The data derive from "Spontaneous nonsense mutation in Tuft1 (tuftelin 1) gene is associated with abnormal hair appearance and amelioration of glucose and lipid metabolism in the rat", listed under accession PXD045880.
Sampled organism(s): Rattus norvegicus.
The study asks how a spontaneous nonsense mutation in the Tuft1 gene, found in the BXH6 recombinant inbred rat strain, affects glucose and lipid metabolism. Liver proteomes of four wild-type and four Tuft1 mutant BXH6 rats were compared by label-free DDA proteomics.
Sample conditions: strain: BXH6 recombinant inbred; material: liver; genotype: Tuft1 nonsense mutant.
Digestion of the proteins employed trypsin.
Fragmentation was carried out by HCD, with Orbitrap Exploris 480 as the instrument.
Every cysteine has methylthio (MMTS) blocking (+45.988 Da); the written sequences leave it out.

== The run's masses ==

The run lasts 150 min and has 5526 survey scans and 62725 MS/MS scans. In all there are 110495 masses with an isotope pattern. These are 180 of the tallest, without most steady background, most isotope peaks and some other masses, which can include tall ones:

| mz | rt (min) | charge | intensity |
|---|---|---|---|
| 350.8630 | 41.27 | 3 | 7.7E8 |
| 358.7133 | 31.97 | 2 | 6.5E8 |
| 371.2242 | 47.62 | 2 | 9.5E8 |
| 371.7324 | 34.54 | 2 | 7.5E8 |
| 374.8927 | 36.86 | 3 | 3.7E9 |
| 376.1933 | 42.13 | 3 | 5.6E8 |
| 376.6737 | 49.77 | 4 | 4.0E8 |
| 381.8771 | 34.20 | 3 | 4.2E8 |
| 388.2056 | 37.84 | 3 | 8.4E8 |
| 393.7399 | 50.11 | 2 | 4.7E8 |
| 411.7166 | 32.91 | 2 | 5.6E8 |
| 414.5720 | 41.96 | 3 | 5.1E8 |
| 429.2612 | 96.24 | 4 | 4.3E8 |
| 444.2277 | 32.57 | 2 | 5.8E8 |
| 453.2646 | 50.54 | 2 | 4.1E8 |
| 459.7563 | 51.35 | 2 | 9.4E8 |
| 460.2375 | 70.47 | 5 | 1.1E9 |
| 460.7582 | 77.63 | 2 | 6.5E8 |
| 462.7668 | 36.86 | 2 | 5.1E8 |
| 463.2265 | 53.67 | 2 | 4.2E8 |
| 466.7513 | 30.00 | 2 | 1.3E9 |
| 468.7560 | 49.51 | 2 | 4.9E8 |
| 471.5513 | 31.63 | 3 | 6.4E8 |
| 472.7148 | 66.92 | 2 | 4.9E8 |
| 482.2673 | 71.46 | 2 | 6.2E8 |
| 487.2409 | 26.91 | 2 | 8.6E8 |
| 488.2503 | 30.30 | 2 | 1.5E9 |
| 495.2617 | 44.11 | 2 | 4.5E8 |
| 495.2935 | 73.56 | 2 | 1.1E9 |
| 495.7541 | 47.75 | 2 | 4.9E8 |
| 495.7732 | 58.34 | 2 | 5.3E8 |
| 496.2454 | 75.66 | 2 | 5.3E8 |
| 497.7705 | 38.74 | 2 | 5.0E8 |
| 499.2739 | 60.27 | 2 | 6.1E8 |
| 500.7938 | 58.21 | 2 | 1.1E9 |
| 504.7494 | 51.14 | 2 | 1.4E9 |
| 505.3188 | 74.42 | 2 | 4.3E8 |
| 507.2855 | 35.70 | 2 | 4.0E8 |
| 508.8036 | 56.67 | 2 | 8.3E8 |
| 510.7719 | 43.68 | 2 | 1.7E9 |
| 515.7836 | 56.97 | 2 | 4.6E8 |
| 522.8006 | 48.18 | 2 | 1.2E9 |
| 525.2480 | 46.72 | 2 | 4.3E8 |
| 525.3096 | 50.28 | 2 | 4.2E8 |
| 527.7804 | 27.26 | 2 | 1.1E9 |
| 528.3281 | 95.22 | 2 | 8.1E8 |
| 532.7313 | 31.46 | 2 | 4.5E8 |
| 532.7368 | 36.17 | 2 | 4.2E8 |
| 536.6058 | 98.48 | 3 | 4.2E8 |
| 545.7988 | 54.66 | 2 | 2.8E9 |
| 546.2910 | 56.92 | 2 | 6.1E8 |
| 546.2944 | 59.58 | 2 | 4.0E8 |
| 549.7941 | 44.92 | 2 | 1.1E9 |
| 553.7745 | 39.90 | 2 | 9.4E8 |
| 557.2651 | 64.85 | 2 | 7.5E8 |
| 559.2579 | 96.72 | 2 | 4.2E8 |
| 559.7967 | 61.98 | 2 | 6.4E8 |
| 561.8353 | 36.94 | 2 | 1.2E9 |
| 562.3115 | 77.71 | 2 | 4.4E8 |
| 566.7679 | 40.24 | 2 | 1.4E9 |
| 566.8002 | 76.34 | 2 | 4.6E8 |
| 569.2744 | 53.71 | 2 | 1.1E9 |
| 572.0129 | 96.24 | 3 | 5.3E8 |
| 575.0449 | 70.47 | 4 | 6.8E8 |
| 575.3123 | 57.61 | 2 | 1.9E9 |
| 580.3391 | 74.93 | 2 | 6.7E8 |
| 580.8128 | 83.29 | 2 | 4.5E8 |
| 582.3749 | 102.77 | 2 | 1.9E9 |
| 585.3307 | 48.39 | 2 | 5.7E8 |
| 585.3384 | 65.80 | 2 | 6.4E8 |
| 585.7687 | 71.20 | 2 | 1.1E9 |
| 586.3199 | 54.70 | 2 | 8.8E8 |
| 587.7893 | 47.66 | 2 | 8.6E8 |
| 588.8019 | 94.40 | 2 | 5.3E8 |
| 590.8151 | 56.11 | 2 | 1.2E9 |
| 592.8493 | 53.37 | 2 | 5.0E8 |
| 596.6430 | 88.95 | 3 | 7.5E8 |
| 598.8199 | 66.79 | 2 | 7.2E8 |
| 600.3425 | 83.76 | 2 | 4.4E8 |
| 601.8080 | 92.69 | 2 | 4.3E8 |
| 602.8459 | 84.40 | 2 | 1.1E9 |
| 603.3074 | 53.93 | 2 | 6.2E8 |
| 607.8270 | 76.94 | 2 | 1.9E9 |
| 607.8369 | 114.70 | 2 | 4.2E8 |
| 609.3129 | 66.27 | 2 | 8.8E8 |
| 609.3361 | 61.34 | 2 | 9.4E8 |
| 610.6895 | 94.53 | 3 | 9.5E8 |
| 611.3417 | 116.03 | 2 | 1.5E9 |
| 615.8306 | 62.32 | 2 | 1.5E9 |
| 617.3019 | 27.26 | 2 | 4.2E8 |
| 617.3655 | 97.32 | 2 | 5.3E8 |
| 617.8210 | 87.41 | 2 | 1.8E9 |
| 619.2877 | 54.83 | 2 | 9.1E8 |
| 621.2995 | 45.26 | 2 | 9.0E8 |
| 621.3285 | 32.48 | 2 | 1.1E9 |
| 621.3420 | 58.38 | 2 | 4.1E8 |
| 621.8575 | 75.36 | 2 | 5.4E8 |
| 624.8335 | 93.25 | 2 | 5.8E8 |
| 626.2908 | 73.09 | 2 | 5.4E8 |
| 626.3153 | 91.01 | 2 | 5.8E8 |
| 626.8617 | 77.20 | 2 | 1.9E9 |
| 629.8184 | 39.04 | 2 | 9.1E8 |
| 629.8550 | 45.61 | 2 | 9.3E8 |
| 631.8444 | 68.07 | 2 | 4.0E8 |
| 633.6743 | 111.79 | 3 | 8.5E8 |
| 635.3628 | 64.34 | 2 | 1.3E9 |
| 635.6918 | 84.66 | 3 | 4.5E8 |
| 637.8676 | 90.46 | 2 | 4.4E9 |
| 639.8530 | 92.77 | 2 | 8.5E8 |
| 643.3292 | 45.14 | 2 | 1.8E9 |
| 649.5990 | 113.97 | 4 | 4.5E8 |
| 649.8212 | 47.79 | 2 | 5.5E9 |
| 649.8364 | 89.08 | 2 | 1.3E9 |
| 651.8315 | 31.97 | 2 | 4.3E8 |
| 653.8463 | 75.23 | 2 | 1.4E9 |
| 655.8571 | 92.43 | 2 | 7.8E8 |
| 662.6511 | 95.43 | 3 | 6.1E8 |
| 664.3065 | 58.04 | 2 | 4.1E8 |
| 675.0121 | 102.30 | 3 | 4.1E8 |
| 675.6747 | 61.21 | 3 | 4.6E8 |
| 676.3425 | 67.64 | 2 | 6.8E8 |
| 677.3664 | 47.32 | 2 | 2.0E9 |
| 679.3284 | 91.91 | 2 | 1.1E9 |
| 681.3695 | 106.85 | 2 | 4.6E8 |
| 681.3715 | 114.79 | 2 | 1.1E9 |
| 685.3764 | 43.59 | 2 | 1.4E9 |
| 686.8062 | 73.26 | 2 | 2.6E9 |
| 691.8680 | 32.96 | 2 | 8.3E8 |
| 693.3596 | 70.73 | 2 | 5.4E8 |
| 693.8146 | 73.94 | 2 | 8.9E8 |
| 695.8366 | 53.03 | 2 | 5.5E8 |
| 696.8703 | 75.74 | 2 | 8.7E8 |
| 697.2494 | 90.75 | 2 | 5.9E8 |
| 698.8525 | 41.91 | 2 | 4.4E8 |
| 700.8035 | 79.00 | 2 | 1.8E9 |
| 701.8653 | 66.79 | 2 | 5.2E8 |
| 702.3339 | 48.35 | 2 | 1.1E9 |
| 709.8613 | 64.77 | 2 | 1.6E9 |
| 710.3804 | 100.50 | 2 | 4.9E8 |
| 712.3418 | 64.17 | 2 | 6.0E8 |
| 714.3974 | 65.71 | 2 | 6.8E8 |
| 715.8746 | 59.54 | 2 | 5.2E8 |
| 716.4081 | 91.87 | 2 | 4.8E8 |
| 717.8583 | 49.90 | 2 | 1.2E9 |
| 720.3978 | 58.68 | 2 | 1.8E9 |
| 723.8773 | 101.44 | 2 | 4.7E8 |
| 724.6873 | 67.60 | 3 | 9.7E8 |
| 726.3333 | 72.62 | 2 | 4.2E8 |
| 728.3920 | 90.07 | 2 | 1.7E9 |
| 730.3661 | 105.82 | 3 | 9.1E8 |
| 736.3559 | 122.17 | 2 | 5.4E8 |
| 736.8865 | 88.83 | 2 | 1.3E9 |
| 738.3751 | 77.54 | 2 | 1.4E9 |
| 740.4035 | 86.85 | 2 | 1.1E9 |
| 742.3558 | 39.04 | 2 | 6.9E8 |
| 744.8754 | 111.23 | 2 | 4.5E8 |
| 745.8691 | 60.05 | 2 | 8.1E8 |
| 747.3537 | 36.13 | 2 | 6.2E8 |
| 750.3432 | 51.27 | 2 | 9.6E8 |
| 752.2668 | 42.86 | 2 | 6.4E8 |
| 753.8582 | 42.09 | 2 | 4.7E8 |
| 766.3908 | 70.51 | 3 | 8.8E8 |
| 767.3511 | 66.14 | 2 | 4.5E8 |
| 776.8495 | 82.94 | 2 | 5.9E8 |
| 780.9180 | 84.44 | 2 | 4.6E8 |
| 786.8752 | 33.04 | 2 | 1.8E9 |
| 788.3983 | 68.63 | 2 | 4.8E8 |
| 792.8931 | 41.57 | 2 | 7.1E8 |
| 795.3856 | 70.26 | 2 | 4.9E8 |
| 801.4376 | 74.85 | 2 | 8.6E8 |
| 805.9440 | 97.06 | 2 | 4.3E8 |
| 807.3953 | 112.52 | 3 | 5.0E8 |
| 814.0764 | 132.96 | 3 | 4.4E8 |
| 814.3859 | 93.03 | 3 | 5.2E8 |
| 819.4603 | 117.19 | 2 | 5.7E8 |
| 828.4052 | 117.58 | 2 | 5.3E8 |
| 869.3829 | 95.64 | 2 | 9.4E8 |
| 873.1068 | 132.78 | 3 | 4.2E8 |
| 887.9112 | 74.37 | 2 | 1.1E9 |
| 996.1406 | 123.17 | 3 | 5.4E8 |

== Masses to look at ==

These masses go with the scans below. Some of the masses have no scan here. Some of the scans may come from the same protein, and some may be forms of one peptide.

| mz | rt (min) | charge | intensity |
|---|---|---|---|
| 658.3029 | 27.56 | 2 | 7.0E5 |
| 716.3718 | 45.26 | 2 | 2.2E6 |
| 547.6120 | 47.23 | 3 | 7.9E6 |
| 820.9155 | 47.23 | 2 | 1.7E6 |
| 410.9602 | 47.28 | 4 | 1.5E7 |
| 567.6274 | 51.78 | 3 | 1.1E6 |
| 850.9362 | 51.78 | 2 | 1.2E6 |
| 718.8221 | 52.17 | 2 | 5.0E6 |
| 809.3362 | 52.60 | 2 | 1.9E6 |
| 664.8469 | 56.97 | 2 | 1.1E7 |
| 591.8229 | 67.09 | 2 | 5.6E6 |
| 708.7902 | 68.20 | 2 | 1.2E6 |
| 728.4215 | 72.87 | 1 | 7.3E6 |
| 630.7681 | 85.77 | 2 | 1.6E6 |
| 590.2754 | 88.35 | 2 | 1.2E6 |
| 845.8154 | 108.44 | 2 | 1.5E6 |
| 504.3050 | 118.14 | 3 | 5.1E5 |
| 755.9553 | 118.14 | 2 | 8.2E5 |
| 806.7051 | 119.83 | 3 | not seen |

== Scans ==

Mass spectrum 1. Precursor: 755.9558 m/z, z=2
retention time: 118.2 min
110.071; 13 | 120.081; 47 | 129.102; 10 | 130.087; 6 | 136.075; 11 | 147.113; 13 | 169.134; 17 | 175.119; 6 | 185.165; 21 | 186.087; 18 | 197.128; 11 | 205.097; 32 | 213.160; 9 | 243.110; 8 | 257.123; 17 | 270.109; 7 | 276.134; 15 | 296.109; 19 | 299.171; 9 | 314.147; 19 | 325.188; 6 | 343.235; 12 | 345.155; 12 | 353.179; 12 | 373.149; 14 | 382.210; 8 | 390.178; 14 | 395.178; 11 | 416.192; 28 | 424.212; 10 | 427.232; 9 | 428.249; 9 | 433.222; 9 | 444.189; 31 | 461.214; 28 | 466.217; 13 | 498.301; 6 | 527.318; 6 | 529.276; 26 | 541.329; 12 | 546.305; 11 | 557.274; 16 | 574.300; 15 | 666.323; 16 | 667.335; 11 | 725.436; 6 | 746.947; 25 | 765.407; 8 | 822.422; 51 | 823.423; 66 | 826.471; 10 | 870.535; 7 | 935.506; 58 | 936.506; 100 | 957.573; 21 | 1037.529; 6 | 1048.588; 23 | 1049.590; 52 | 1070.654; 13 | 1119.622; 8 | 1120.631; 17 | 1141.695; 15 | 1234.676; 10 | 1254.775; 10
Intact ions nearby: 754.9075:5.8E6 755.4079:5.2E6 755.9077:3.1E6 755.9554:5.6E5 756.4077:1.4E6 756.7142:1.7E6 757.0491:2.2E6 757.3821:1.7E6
Ranked matches:
1. QQLALSLLEVLQR (prob. 90%)
Protein: Focadhesin (Focad, F1LU27)
Fragment assignments: parent-H2O^2 at 746.947 | y8 at 957.573 | b2 at 257.123 | y10 at 1141.695 | y9 at 1070.654 | b3-NH3 at 353.179 | b4-NH3 at 424.212 | y11 at 1254.775 | y7 at 870.535 | y4-NH3 at 498.301 | y9-NH3^2 at 527.318 | y1 at 175.119
Probably co-isolated: FGANAILGVSLAVCK [z=2] - y1 at 147.113 | b2 at 205.097 | b3 at 276.134 | y2 at 296.109 | b4 at 390.178 | y3 at 395.178 | b5 at 461.214 | y4 at 466.217 | b6 at 574.300 | y8 at 822.422 | y9 at 935.506 | y10 at 1048.588 | y11 at 1119.622

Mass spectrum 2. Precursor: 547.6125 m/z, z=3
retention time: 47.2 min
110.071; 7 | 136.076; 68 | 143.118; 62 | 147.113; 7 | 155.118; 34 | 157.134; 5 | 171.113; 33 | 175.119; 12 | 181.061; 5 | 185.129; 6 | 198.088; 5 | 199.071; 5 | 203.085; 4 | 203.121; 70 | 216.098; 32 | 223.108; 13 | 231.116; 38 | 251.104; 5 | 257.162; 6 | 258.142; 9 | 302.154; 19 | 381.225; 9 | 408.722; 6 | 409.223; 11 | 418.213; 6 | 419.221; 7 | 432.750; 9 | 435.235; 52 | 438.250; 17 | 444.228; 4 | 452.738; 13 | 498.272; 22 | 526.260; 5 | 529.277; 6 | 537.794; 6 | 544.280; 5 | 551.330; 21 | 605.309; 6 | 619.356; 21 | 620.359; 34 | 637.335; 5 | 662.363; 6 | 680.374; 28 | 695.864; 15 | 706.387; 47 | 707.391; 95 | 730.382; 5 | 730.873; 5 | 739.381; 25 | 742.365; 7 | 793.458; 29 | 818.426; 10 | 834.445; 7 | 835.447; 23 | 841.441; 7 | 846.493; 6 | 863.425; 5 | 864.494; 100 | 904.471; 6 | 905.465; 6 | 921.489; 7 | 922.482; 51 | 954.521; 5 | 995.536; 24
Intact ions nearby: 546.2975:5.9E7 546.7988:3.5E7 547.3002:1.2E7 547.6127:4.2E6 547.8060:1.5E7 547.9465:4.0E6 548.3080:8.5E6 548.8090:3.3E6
Ranked matches:
1. YSGELHLVHWNSAK (prob. 90%)
Protein: Carbonic anhydrase 1 (Ca1, B0BNN3)
Fragment assignments: immonium Y at 136.076 | y13^2 at 739.381 | y12^2 at 695.864 | a2 at 223.108 | y6 at 742.365 | y7 at 841.441 | immonium H at 110.071 | y4 at 419.221 | y1 at 147.113 | y5 at 605.309 | y8 at 954.521 | y13-NH3^2 at 730.873 | b2 at 251.104 | y13-H2O^2 at 730.382
Probably co-isolated: GLSQSALPYR [z=2] - b2 at 171.113 | y1 at 175.119 | y3 at 435.235 | y5 at 619.356 | y6 at 706.387 | y7 at 834.445

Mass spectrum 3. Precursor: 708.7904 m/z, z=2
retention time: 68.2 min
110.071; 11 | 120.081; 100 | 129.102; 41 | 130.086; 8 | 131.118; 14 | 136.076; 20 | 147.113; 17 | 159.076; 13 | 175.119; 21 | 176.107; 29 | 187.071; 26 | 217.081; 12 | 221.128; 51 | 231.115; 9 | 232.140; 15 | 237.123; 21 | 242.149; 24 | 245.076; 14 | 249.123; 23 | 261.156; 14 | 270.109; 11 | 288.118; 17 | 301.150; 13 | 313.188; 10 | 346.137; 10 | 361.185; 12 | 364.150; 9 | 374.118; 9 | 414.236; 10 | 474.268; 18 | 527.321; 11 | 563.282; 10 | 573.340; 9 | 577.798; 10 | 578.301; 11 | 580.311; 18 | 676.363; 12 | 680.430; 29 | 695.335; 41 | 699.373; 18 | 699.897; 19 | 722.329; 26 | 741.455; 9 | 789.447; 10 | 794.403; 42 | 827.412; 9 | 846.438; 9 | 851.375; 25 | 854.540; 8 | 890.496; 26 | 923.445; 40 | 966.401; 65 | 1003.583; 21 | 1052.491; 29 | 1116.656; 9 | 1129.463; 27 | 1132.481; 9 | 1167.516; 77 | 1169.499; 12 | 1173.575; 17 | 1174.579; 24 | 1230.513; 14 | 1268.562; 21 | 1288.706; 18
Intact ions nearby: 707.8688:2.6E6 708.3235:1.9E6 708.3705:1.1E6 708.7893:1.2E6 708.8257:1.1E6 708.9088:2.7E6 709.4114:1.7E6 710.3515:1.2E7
Ranked matches:
1. GETYDECVLEGR (prob. 99%)
Protein: Cation-independent mannose-6-phosphate receptor (Igf2r, G3V824)
Fragment assignments: y8 at 966.401 | y9 at 1129.463 | y6 at 722.329 | b2 at 187.071 | y7 at 851.375 | y1 at 175.119 | immonium Y at 136.076 | y4 at 474.268 | b3 at 288.118 | y2 at 232.140 | y10 at 1230.513 | a2 at 159.076 | y3 at 361.185 | b3-H2O at 270.109 | y5 at 573.340
Probably co-isolated: KGDILTLLNSTNK [z=2] - y1 at 147.113 | y2 at 261.156 | b3 at 301.150 | b4 at 414.236 | b5 at 527.321 | y5 at 563.282 | y6 at 676.363 | b7 at 741.455 | y7 at 789.447 | y8 at 890.496 | y9 at 1003.583 | y10 at 1116.656 | y12 at 1288.706

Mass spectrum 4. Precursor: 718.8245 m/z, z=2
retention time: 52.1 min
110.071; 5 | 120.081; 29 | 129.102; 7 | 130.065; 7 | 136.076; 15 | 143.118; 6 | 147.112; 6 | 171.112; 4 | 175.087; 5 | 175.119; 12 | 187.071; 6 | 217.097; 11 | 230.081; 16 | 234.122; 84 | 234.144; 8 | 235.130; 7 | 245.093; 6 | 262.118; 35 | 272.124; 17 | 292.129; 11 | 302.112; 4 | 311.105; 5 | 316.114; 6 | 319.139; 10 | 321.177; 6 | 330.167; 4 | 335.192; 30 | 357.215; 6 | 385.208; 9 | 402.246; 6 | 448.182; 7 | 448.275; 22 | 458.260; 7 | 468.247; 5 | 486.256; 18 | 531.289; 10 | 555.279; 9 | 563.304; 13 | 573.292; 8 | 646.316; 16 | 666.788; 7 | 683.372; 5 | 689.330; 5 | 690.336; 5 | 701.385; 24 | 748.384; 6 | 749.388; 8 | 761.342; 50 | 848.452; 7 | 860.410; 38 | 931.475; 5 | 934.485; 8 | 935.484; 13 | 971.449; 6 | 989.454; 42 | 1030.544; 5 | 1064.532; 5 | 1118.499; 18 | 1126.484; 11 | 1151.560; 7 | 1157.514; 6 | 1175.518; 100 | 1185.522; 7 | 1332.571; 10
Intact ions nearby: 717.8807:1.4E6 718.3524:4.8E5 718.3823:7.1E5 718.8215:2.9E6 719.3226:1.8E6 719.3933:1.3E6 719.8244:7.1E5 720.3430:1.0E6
Ranked matches:
1. NFGEEVDDENLR (prob. 99%)
Protein: Polyadenylate-binding protein (Pabpc4, G3V9N0)
Fragment assignments: y10 at 1175.518 | a2 at 234.122 | y6 at 761.342 | y8 at 989.454 | y7 at 860.410 | b2 at 262.118 | immonium F at 120.081 | y9 at 1118.499 | y5 at 646.316 | y1 at 175.119 | b3 at 319.139 | y4 at 531.289 | b4 at 448.182 | y8-H2O at 971.449 | int GE at 187.071 | b2-NH3 at 245.093 | y10-H2O at 1157.514 | y3 at 402.246 | int GEE at 316.114 | b3-NH3 at 302.112

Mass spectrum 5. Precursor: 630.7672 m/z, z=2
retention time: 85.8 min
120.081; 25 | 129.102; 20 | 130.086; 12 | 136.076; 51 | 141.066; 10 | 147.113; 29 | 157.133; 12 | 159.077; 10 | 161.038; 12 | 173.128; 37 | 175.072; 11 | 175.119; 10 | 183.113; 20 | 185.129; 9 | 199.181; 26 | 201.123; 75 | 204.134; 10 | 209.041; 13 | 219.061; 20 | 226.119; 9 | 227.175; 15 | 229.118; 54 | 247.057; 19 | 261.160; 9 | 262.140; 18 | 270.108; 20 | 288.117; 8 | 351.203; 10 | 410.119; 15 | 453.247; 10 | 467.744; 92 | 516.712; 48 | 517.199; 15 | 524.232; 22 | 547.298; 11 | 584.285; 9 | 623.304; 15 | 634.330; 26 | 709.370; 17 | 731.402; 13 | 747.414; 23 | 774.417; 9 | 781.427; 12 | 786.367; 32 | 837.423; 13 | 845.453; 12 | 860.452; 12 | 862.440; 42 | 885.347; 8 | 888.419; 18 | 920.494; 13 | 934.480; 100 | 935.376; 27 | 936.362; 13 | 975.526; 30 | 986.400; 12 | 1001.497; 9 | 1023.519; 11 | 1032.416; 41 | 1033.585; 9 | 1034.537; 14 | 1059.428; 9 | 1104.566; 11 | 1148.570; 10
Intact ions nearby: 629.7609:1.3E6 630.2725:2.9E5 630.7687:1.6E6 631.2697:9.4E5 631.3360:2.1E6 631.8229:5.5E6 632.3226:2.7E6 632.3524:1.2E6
Ranked matches:
1. EVPCYVFDDK (prob. 99%)
Protein: Cation-independent mannose-6-phosphate receptor (Igf2r, G3V824)
Fragment assignments: a2 at 201.123 | b2 at 229.118 | immonium Y at 136.076 | y8^2 at 516.712 | y8 at 1032.416 | y6 at 786.367 | y1 at 147.113 | immonium F at 120.081 | y4 at 524.232 | y1-H2O at 129.102 | y2 at 262.140 | y5 at 623.304 | int PCY at 410.119 | y1-NH3 at 130.086

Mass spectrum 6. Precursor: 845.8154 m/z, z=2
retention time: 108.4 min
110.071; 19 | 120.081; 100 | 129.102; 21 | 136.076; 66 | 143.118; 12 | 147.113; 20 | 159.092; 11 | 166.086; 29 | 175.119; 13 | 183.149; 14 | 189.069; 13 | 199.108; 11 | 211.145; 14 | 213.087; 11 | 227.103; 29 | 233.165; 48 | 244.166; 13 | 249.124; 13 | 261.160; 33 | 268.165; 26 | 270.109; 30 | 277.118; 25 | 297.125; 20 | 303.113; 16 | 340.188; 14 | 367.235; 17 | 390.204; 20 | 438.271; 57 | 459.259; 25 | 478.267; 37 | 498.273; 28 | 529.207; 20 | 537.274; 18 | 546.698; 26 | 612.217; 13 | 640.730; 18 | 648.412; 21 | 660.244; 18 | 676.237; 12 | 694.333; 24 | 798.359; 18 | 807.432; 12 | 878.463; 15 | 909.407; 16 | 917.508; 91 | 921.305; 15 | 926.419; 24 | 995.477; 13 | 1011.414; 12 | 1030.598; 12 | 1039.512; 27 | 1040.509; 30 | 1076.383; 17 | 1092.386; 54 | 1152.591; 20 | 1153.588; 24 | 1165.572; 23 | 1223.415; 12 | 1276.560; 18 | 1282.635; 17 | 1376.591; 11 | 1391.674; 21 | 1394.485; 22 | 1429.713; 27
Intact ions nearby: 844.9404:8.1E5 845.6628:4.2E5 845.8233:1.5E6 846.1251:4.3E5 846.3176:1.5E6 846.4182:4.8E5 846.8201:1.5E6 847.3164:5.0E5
Ranked matches:
1. DPGMGAMGGM(ox)GGGMGGGMF (prob. 45%)
2. DPGMGAM(ox)GGMGGGMGGGMF (prob. 35%)
3. DPGMGAMGGMGGGM(ox)GGGMF (prob. 10%)
The peaks do not settle the modification site.
Protein: 60 kDa heat shock protein, mitochondrial (Hspd1, P63039)
Fragment assignments (top candidate): immonium F at 120.081 | b13 at 1092.386 | b3 at 270.109 | y1 at 166.086 | b17 at 1394.485 | b6 at 529.207 | y2 at 297.125 | b7 at 660.244 | int GGGM at 303.113 | b14 at 1223.415 | b2 at 213.087
Probably co-isolated: GIPLPTGDTSPEPELLPGDPLPPPK [z=3] - y1 at 147.113 | y2 at 244.166 | b3 at 268.165 | y4 at 438.271 | y9 at 917.508 | b12 at 1165.572

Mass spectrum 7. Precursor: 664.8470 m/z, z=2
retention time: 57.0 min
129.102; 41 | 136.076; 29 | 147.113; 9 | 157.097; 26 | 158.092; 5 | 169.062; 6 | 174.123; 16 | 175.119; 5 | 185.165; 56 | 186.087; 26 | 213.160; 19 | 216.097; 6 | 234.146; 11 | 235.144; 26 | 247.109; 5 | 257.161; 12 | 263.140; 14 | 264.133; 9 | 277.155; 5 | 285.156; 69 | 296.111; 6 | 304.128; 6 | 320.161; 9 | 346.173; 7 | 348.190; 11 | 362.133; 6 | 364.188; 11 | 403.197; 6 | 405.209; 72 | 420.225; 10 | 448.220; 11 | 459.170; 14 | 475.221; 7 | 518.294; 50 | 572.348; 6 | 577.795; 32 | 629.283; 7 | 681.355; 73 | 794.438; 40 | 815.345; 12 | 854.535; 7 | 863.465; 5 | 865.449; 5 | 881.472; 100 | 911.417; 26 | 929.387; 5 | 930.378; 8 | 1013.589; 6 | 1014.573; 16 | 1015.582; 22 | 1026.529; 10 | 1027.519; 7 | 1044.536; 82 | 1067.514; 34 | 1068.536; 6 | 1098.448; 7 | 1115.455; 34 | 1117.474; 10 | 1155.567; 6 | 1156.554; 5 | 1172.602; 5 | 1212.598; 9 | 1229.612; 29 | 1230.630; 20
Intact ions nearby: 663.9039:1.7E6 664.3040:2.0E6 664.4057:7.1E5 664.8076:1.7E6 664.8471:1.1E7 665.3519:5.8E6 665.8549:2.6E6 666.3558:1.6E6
Ranked matches:
1. VGQYSLYIGNSK (prob. 99%)
Protein: Serum amyloid P-component (Apcs, P23680)
Fragment assignments: y8 at 881.472 | y9 at 1044.536 | y6 at 681.355 | y4 at 405.209 | b3 at 285.156 | y5 at 518.294 | a2 at 129.102 | y7 at 794.438 | y10-H2O^2 at 577.795 | y11 at 1229.612 | immonium Y at 136.076 | b2 at 157.097 | int GQ at 186.087 | a3 at 257.161 | y3 at 348.190 | y2 at 234.146 | b4 at 448.220 | int YSL at 364.188 | a4 at 420.225 | y9-H2O at 1026.529 | y1 at 147.113 | y11-NH3 at 1212.598 | y9-NH3 at 1027.519 | int YSL-H2O at 346.173 | y10-NH3 at 1155.567 | y10 at 1172.602 | int LY at 277.155 | int GQ-CO at 158.092 | y8-H2O at 863.465

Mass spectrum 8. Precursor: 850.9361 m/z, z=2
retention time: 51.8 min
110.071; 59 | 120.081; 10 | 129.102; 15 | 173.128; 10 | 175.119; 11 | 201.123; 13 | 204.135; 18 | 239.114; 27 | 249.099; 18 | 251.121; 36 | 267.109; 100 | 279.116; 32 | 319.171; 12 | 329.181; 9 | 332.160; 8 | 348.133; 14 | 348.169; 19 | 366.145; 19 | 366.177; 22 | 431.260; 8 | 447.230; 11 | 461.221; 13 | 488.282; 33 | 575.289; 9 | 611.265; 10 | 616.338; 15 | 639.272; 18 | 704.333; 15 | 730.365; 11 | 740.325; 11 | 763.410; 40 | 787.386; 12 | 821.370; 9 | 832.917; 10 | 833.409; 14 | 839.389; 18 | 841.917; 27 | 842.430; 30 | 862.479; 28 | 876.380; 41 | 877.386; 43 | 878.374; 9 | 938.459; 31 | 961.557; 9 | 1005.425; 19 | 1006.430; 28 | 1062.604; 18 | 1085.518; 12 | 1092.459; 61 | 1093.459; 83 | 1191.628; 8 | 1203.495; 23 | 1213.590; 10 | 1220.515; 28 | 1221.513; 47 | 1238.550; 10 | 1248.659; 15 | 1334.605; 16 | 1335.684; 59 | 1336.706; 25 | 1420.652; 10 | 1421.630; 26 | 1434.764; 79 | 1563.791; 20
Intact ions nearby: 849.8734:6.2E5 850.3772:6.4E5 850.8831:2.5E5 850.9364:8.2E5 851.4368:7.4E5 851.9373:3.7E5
Ranked matches:
1. HEVSGETVVFQGGGLGK (prob. 99%)
Protein: Ecm29 proteasome adaptor and scaffold (Ecpas, A0A8I6A123)
Fragment assignments: b2 at 267.109 | y15 at 1434.764 | immonium H at 110.071 | y14 at 1335.684 | y8 at 763.410 | y6 at 488.282 | b9 at 938.459 | parent-NH3^2 at 842.430 | y9 at 862.479 | a2 at 239.114 | parent-H2O^2 at 841.917 | b3 at 366.177 | y16 at 1563.791 | b3-H2O at 348.169 | b8 at 839.389 | b6 at 639.272 | b2-H2O at 249.099 | y2 at 204.135 | y11 at 1062.604 | y13 at 1248.659 | y7 at 616.338 | y1-H2O at 129.102 | int TV at 201.123 | b10 at 1085.518 | b7 at 740.325 | b11 at 1213.590 | immonium F at 120.081 | int TV-CO at 173.128 | b8-H2O at 821.370 | y10 at 961.557 | y5 at 431.260 | y12 at 1191.628

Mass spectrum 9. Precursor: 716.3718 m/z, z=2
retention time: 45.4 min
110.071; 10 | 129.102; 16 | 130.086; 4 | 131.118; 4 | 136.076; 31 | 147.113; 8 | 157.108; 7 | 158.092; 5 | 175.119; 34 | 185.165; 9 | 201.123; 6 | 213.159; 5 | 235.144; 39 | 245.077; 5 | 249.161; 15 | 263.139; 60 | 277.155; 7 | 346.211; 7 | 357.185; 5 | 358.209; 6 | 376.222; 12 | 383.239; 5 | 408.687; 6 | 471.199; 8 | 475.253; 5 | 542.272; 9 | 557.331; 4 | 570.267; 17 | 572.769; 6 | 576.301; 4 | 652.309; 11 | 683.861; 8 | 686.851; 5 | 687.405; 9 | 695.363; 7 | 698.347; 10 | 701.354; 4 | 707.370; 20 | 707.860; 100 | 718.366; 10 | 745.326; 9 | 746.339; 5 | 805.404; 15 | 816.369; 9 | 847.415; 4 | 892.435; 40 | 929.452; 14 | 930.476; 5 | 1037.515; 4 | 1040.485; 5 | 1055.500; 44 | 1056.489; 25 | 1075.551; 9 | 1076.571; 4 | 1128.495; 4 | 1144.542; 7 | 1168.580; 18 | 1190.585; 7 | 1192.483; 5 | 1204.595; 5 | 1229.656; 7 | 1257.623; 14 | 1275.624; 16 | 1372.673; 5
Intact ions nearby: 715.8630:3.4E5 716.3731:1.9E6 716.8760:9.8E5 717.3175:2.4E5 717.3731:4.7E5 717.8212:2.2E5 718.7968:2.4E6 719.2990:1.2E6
Ranked matches:
1. RAEMQEAIQSLR (prob. 99%)
Protein: C-type lectin domain family 4 member F (Clec4f, P10716)
Fragment assignments: parent-NH3^2 at 707.860 | y1 at 175.119 | parent-H2O^2 at 707.370 | y11 at 1275.624 | b8 at 929.452 | b11 at 1257.623 | y6 at 687.405 | b6 at 745.326 | b7 at 816.369 | y9 at 1075.551 | b4-NH3 at 471.199 | y1-H2O at 157.108 | b10 at 1144.542 | b7^2 at 408.687 | y3-NH3 at 358.209 | b10^2 at 572.769 | b3 at 357.185 | y10 at 1204.595 | y1-NH3 at 158.092 | b9-NH3 at 1040.485

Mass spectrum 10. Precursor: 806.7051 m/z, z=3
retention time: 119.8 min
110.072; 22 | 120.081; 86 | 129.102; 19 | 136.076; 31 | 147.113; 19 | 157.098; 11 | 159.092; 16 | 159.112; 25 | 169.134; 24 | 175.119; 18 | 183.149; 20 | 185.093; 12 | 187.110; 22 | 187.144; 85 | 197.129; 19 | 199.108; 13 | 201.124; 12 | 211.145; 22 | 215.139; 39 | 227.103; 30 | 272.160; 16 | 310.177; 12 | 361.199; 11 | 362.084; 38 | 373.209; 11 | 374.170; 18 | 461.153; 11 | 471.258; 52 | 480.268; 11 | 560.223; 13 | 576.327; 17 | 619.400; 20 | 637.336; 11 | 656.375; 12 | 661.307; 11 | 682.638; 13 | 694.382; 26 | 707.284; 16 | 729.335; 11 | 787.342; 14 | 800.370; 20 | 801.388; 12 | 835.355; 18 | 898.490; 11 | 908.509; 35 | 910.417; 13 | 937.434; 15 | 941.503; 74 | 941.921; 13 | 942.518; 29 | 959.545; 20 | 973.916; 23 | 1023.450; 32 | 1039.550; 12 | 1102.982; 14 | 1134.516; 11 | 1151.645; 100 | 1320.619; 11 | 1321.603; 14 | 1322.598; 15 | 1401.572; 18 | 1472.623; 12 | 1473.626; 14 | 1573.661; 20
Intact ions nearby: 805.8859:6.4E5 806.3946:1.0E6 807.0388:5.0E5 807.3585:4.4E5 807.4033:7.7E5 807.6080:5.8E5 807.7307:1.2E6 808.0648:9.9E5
Ranked matches:
1. TLGTPEFVTATDCVHYFEWR (prob. 99%)
Protein: Cation-independent mannose-6-phosphate receptor (Igf2r, G3V824)
Fragment assignments: immonium F at 120.081 | a2 at 187.144 | b2 at 215.139 | y16^2 at 1023.450 | immonium Y at 136.076 | immonium H at 110.072 | y12 at 1573.661 | y5 at 800.370 | b2-H2O at 197.129 | y1 at 175.119 | y10 at 1401.572 | int PEF at 374.170 | immonium W at 159.092 | b3 at 272.160 | y6 at 937.434 | y11 isotope at 1473.626 | y12^2 at 787.342 | y11 at 1472.623 | b4 at 373.209 | y2 at 361.199

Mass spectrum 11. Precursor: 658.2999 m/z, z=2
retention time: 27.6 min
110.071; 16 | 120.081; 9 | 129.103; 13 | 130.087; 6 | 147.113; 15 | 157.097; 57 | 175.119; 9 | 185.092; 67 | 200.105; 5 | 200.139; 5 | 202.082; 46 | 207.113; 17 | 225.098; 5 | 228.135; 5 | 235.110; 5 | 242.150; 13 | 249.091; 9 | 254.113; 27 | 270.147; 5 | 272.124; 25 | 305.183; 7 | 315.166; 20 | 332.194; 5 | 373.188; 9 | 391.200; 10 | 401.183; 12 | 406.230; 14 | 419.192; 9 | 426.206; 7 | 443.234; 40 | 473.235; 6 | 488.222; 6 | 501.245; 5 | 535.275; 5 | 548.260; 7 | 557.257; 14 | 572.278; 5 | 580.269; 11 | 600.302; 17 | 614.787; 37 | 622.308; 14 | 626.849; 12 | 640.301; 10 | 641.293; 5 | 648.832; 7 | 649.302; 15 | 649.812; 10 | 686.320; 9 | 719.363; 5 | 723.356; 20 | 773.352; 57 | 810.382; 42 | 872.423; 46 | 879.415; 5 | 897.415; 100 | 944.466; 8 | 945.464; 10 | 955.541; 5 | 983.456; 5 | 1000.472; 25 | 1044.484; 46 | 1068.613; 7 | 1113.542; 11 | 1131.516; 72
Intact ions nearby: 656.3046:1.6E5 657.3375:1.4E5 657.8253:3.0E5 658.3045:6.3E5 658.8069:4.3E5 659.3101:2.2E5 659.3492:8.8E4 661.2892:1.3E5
Ranked matches:
1. SPSFSSTSETSAK (prob. 90%)
Protein: Trafficking protein particle complex subunit 12 (Trappc12, D3ZE49)
Fragment assignments: y9 at 897.415 | y11 at 1131.516 | b2 at 185.092 | a2 at 157.097 | y10 at 1044.484 | y8 at 810.382 | y12^2 at 614.787 | b3-H2O at 254.113 | b3 at 272.124 | y7 at 723.356 | int SF-CO at 207.113 | y1 at 147.113 | parent-H2O^2 at 649.302 | y6 at 622.308 | y11-H2O^2 at 557.257 | y4 at 406.230 | y1-H2O at 129.103 | b4-H2O at 401.183 | a4 at 391.200 | immonium F at 120.081 | b4 at 419.192 | y3 at 305.183 | y1-NH3 at 130.087 | y2-H2O at 200.139 | int SF at 235.110 | y5 at 535.275

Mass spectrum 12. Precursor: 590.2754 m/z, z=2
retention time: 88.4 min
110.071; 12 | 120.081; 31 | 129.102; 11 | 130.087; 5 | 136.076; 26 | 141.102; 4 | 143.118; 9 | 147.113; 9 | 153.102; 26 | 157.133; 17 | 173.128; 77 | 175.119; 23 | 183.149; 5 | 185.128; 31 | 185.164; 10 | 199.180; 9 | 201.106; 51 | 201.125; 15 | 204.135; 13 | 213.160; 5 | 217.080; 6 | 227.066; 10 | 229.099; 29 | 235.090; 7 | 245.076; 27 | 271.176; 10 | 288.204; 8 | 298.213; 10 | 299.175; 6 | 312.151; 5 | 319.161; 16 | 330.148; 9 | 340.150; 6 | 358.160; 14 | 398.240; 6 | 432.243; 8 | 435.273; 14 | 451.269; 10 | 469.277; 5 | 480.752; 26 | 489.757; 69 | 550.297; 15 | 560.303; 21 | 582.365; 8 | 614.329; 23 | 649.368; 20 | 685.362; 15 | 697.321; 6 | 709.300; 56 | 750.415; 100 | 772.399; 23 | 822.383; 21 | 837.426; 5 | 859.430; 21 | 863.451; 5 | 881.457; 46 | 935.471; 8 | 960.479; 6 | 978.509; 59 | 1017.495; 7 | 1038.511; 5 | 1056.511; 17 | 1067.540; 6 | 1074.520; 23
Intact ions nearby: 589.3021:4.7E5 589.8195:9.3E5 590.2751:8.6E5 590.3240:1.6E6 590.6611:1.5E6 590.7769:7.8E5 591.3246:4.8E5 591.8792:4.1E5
Ranked matches:
1. EDLLCGAIDGK (prob. 99%)
Protein: Cation-independent mannose-6-phosphate receptor (Igf2r, G3V824)
Fragment assignments: y7 at 709.300 | b2 at 245.076 | y8 at 822.383 | y6 at 560.303 | y3 at 319.161 | b3 at 358.160 | y2 at 204.135 | y1-H2O at 129.102 | b2-H2O at 227.066 | y1 at 147.113 | y4 at 432.243 | y9 at 935.471 | b3-H2O at 340.150 | a2 at 217.080 | y1-NH3 at 130.087
Probably co-isolated: SIPMTVDFIR [z=2] - y1 at 175.119 | b2 at 201.125 | y2 at 288.204 | y3 at 435.273 | y4 at 550.297 | y5 at 649.368 | y6 at 750.415 | y7 at 881.457 | y8 at 978.509

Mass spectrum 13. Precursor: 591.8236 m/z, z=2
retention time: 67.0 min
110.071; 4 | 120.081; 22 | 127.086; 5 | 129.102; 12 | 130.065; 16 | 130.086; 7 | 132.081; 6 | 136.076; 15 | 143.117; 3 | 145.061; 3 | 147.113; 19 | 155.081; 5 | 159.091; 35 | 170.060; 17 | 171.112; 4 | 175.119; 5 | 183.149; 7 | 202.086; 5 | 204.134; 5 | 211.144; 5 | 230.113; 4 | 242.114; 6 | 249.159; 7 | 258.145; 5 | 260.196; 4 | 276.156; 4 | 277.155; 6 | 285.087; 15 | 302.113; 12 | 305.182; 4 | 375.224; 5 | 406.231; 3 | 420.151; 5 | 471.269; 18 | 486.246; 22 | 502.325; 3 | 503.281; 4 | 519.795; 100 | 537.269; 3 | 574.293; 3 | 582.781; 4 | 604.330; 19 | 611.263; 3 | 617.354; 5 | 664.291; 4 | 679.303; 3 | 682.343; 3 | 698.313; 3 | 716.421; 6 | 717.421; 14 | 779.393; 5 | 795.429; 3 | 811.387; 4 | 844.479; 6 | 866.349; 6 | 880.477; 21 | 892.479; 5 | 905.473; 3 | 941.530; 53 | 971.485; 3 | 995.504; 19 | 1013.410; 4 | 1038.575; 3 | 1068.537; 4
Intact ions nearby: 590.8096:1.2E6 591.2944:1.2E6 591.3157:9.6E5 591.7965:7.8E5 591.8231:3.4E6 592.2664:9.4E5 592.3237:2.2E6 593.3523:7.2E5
Ranked matches:
1. SGPPQVDELLK (prob. 99%)
Protein: A-kinase anchor protein 1, mitochondrial (Akap1, O88884)
Fragment assignments: y9^2 at 519.795 | y8 at 941.530 | y1 at 147.113 | y8^2 at 471.269 | y1-H2O at 129.102 | y1-NH3 at 130.086 | y6 at 716.421 | b3 at 242.114 | y7 at 844.479 | y5 at 617.354 | y2 at 260.196 | b7-NH3 at 664.291 | y4 at 502.325 | b2 at 145.061 | y9 at 1038.575 | int PQVDEL at 682.343 | int PPQVD at 537.269
Probably co-isolated: WDYLTQVEK [z=2] - y2 at 276.156 | b2 at 302.113 | y3 at 375.224 | y4 at 503.281 | y5 at 604.330 | y7 at 880.477 | y8 at 995.504

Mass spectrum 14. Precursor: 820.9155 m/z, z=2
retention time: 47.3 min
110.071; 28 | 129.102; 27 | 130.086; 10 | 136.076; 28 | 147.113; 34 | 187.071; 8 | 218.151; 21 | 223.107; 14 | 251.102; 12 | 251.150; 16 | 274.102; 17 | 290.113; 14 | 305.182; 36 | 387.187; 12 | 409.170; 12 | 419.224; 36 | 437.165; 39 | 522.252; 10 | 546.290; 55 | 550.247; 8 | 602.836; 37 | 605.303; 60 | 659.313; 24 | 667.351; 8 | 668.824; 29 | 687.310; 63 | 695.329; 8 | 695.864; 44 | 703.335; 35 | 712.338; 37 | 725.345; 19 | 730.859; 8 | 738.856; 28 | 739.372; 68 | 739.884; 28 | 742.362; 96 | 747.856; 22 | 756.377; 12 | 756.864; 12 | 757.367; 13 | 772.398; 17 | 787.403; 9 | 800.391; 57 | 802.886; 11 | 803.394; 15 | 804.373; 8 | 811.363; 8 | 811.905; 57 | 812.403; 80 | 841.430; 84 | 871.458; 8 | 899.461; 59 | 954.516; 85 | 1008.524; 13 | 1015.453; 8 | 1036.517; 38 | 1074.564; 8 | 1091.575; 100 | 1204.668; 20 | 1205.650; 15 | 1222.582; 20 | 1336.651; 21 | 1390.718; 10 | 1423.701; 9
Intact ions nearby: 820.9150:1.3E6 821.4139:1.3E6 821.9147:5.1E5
Same neutral mass as scan 2, at another charge and at about the same time. The peaks in common include that scan's y1, y4, y5, y6, y7, y8, y12^2 and y13^2.
Ranked matches:
1. YSGELHLVHWNSAK (prob. 99%)
Protein: Carbonic anhydrase 1 (Ca1, B0BNN3)
Fragment assignments: y9 at 1091.575 | y6 at 742.362 | y8 at 954.516 | y7 at 841.430 | parent-NH3^2 at 812.403 | y13^2 at 739.372 | b6 at 687.310 | y5 at 605.303 | b8 at 899.461 | b7 at 800.391 | parent-H2O^2 at 811.905 | y9^2 at 546.290 | y12^2 at 695.864 | b4 at 437.165 | b9 at 1036.517 | y10^2 at 602.836 | b12^2 at 712.338 | y3 at 305.182 | y4 at 419.224 | b12-H2O^2 at 703.335 | y1 at 147.113 | b11^2 at 668.824 | immonium H at 110.071 | immonium Y at 136.076 | b13-H2O^2 at 738.856 | y1-H2O at 129.102 | a6 at 659.313 | b13^2 at 747.856 | b11 at 1336.651 | y2 at 218.151 | y10 at 1204.668 | b10 at 1222.582 | y6-NH3 at 725.345 | int SGE at 274.102 | a7 at 772.398 | int LH at 251.150 | b3-H2O at 290.113 | a2 at 223.107 | a9 at 1008.524 | int SGEL at 387.187 | b2 at 251.102 | a4 at 409.170 | y12 at 1390.718 | a5 at 522.252 | y1-NH3 at 130.086 | y13-NH3^2 at 730.859 | y11^2 at 667.351 | int GE at 187.071 | b5 at 550.247

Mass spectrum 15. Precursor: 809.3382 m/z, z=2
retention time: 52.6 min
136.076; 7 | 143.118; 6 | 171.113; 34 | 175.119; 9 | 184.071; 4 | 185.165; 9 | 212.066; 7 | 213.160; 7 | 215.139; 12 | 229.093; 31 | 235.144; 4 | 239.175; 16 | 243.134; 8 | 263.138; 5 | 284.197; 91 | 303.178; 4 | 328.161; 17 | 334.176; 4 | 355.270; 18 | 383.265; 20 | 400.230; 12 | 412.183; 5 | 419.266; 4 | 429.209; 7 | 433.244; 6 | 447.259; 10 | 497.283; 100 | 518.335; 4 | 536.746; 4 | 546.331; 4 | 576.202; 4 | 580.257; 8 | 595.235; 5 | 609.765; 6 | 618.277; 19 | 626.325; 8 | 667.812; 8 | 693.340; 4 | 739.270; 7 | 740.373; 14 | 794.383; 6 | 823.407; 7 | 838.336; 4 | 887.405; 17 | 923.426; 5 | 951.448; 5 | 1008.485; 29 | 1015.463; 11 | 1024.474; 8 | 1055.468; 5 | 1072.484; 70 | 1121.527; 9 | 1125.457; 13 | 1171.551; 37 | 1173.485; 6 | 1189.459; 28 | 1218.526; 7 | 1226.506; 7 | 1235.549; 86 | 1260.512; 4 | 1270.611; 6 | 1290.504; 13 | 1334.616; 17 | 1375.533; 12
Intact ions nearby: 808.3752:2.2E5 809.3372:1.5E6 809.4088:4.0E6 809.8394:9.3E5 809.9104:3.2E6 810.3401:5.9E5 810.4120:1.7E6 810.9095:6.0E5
Ranked matches:
1. LEDSCTETISSSGDK (prob. 90%)
Protein: A-kinase anchor protein 1, mitochondrial (Akap1, O88884)
Fragment assignments: b10 at 1125.457 | y13 at 1375.533 | a2 at 215.139 | b2 at 243.134 | y10 at 1024.474 | y6 at 580.257 | y8 at 794.383 | y11 at 1173.485 | y9 at 923.426 | y12 at 1260.512 | y7 at 693.340
Probably co-isolated: VALVYGQM(ox)NEPPGAR [z=2] - b2 at 171.113 | y1 at 175.119 | b3 at 284.197 | y3 at 303.178 | b4 at 383.265 | y4 at 400.230 | y5 at 497.283 | b5 at 546.331 | y6 at 626.325 | y7 at 740.373 | y8 at 887.405 | y9 at 1015.463 | y10 at 1072.484 | b10 at 1121.527 | y11 at 1235.549 | y12 at 1334.616

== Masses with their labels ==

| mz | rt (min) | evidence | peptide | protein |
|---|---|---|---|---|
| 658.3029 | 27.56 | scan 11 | SPSFSSTSETSAK | Trappc12 |
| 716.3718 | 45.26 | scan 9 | RAEMQEAIQSLR | Clec4f |
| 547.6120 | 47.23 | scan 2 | YSGELHLVHWNSAK | Ca1 |
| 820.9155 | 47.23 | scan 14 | YSGELHLVHWNSAK | Ca1 |
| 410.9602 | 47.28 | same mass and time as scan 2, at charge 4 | YSGELHLVHWNSAK | Ca1 |
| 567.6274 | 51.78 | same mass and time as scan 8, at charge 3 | HEVSGETVVFQGGGLGK | Ecpas |
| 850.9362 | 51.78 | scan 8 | HEVSGETVVFQGGGLGK | Ecpas |
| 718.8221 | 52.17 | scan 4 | NFGEEVDDENLR | Pabpc4 |
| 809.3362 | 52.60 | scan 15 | LEDSCTETISSSGDK | Akap1 |
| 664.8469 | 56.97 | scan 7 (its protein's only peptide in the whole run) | VGQYSLYIGNSK | Apcs (rests on one peptide) |
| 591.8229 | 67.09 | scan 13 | SGPPQVDELLK | Akap1 |
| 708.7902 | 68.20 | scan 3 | GETYDECVLEGR | Igf2r |
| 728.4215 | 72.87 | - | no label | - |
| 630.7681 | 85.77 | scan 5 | EVPCYVFDDK | Igf2r |
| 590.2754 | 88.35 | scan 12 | EDLLCGAIDGK | Igf2r |
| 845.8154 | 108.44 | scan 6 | DPGMGAMGGM(ox)GGGMGGGMF (site uncertain) | Hspd1 |
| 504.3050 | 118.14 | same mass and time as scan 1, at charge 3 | QQLALSLLEVLQR | Focad |
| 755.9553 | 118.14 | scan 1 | QQLALSLLEVLQR | Focad |
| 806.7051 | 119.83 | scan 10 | TLGTPEFVTATDCVHYFEWR | Igf2r |

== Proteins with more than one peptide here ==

- Scans 3, 5, 10 and 12: 4 peptides of Cation-independent mannose-6-phosphate receptor (Igf2r, G3V824). These scans cover residues 130-149, 164-173, 464-474 and 1902-1913 of its 2481 residues.
- Scans 13 and 15: 2 peptides of A-kinase anchor protein 1, mitochondrial (Akap1, O88884). These scans cover residues 237-247 and 467-481 of its 854 residues.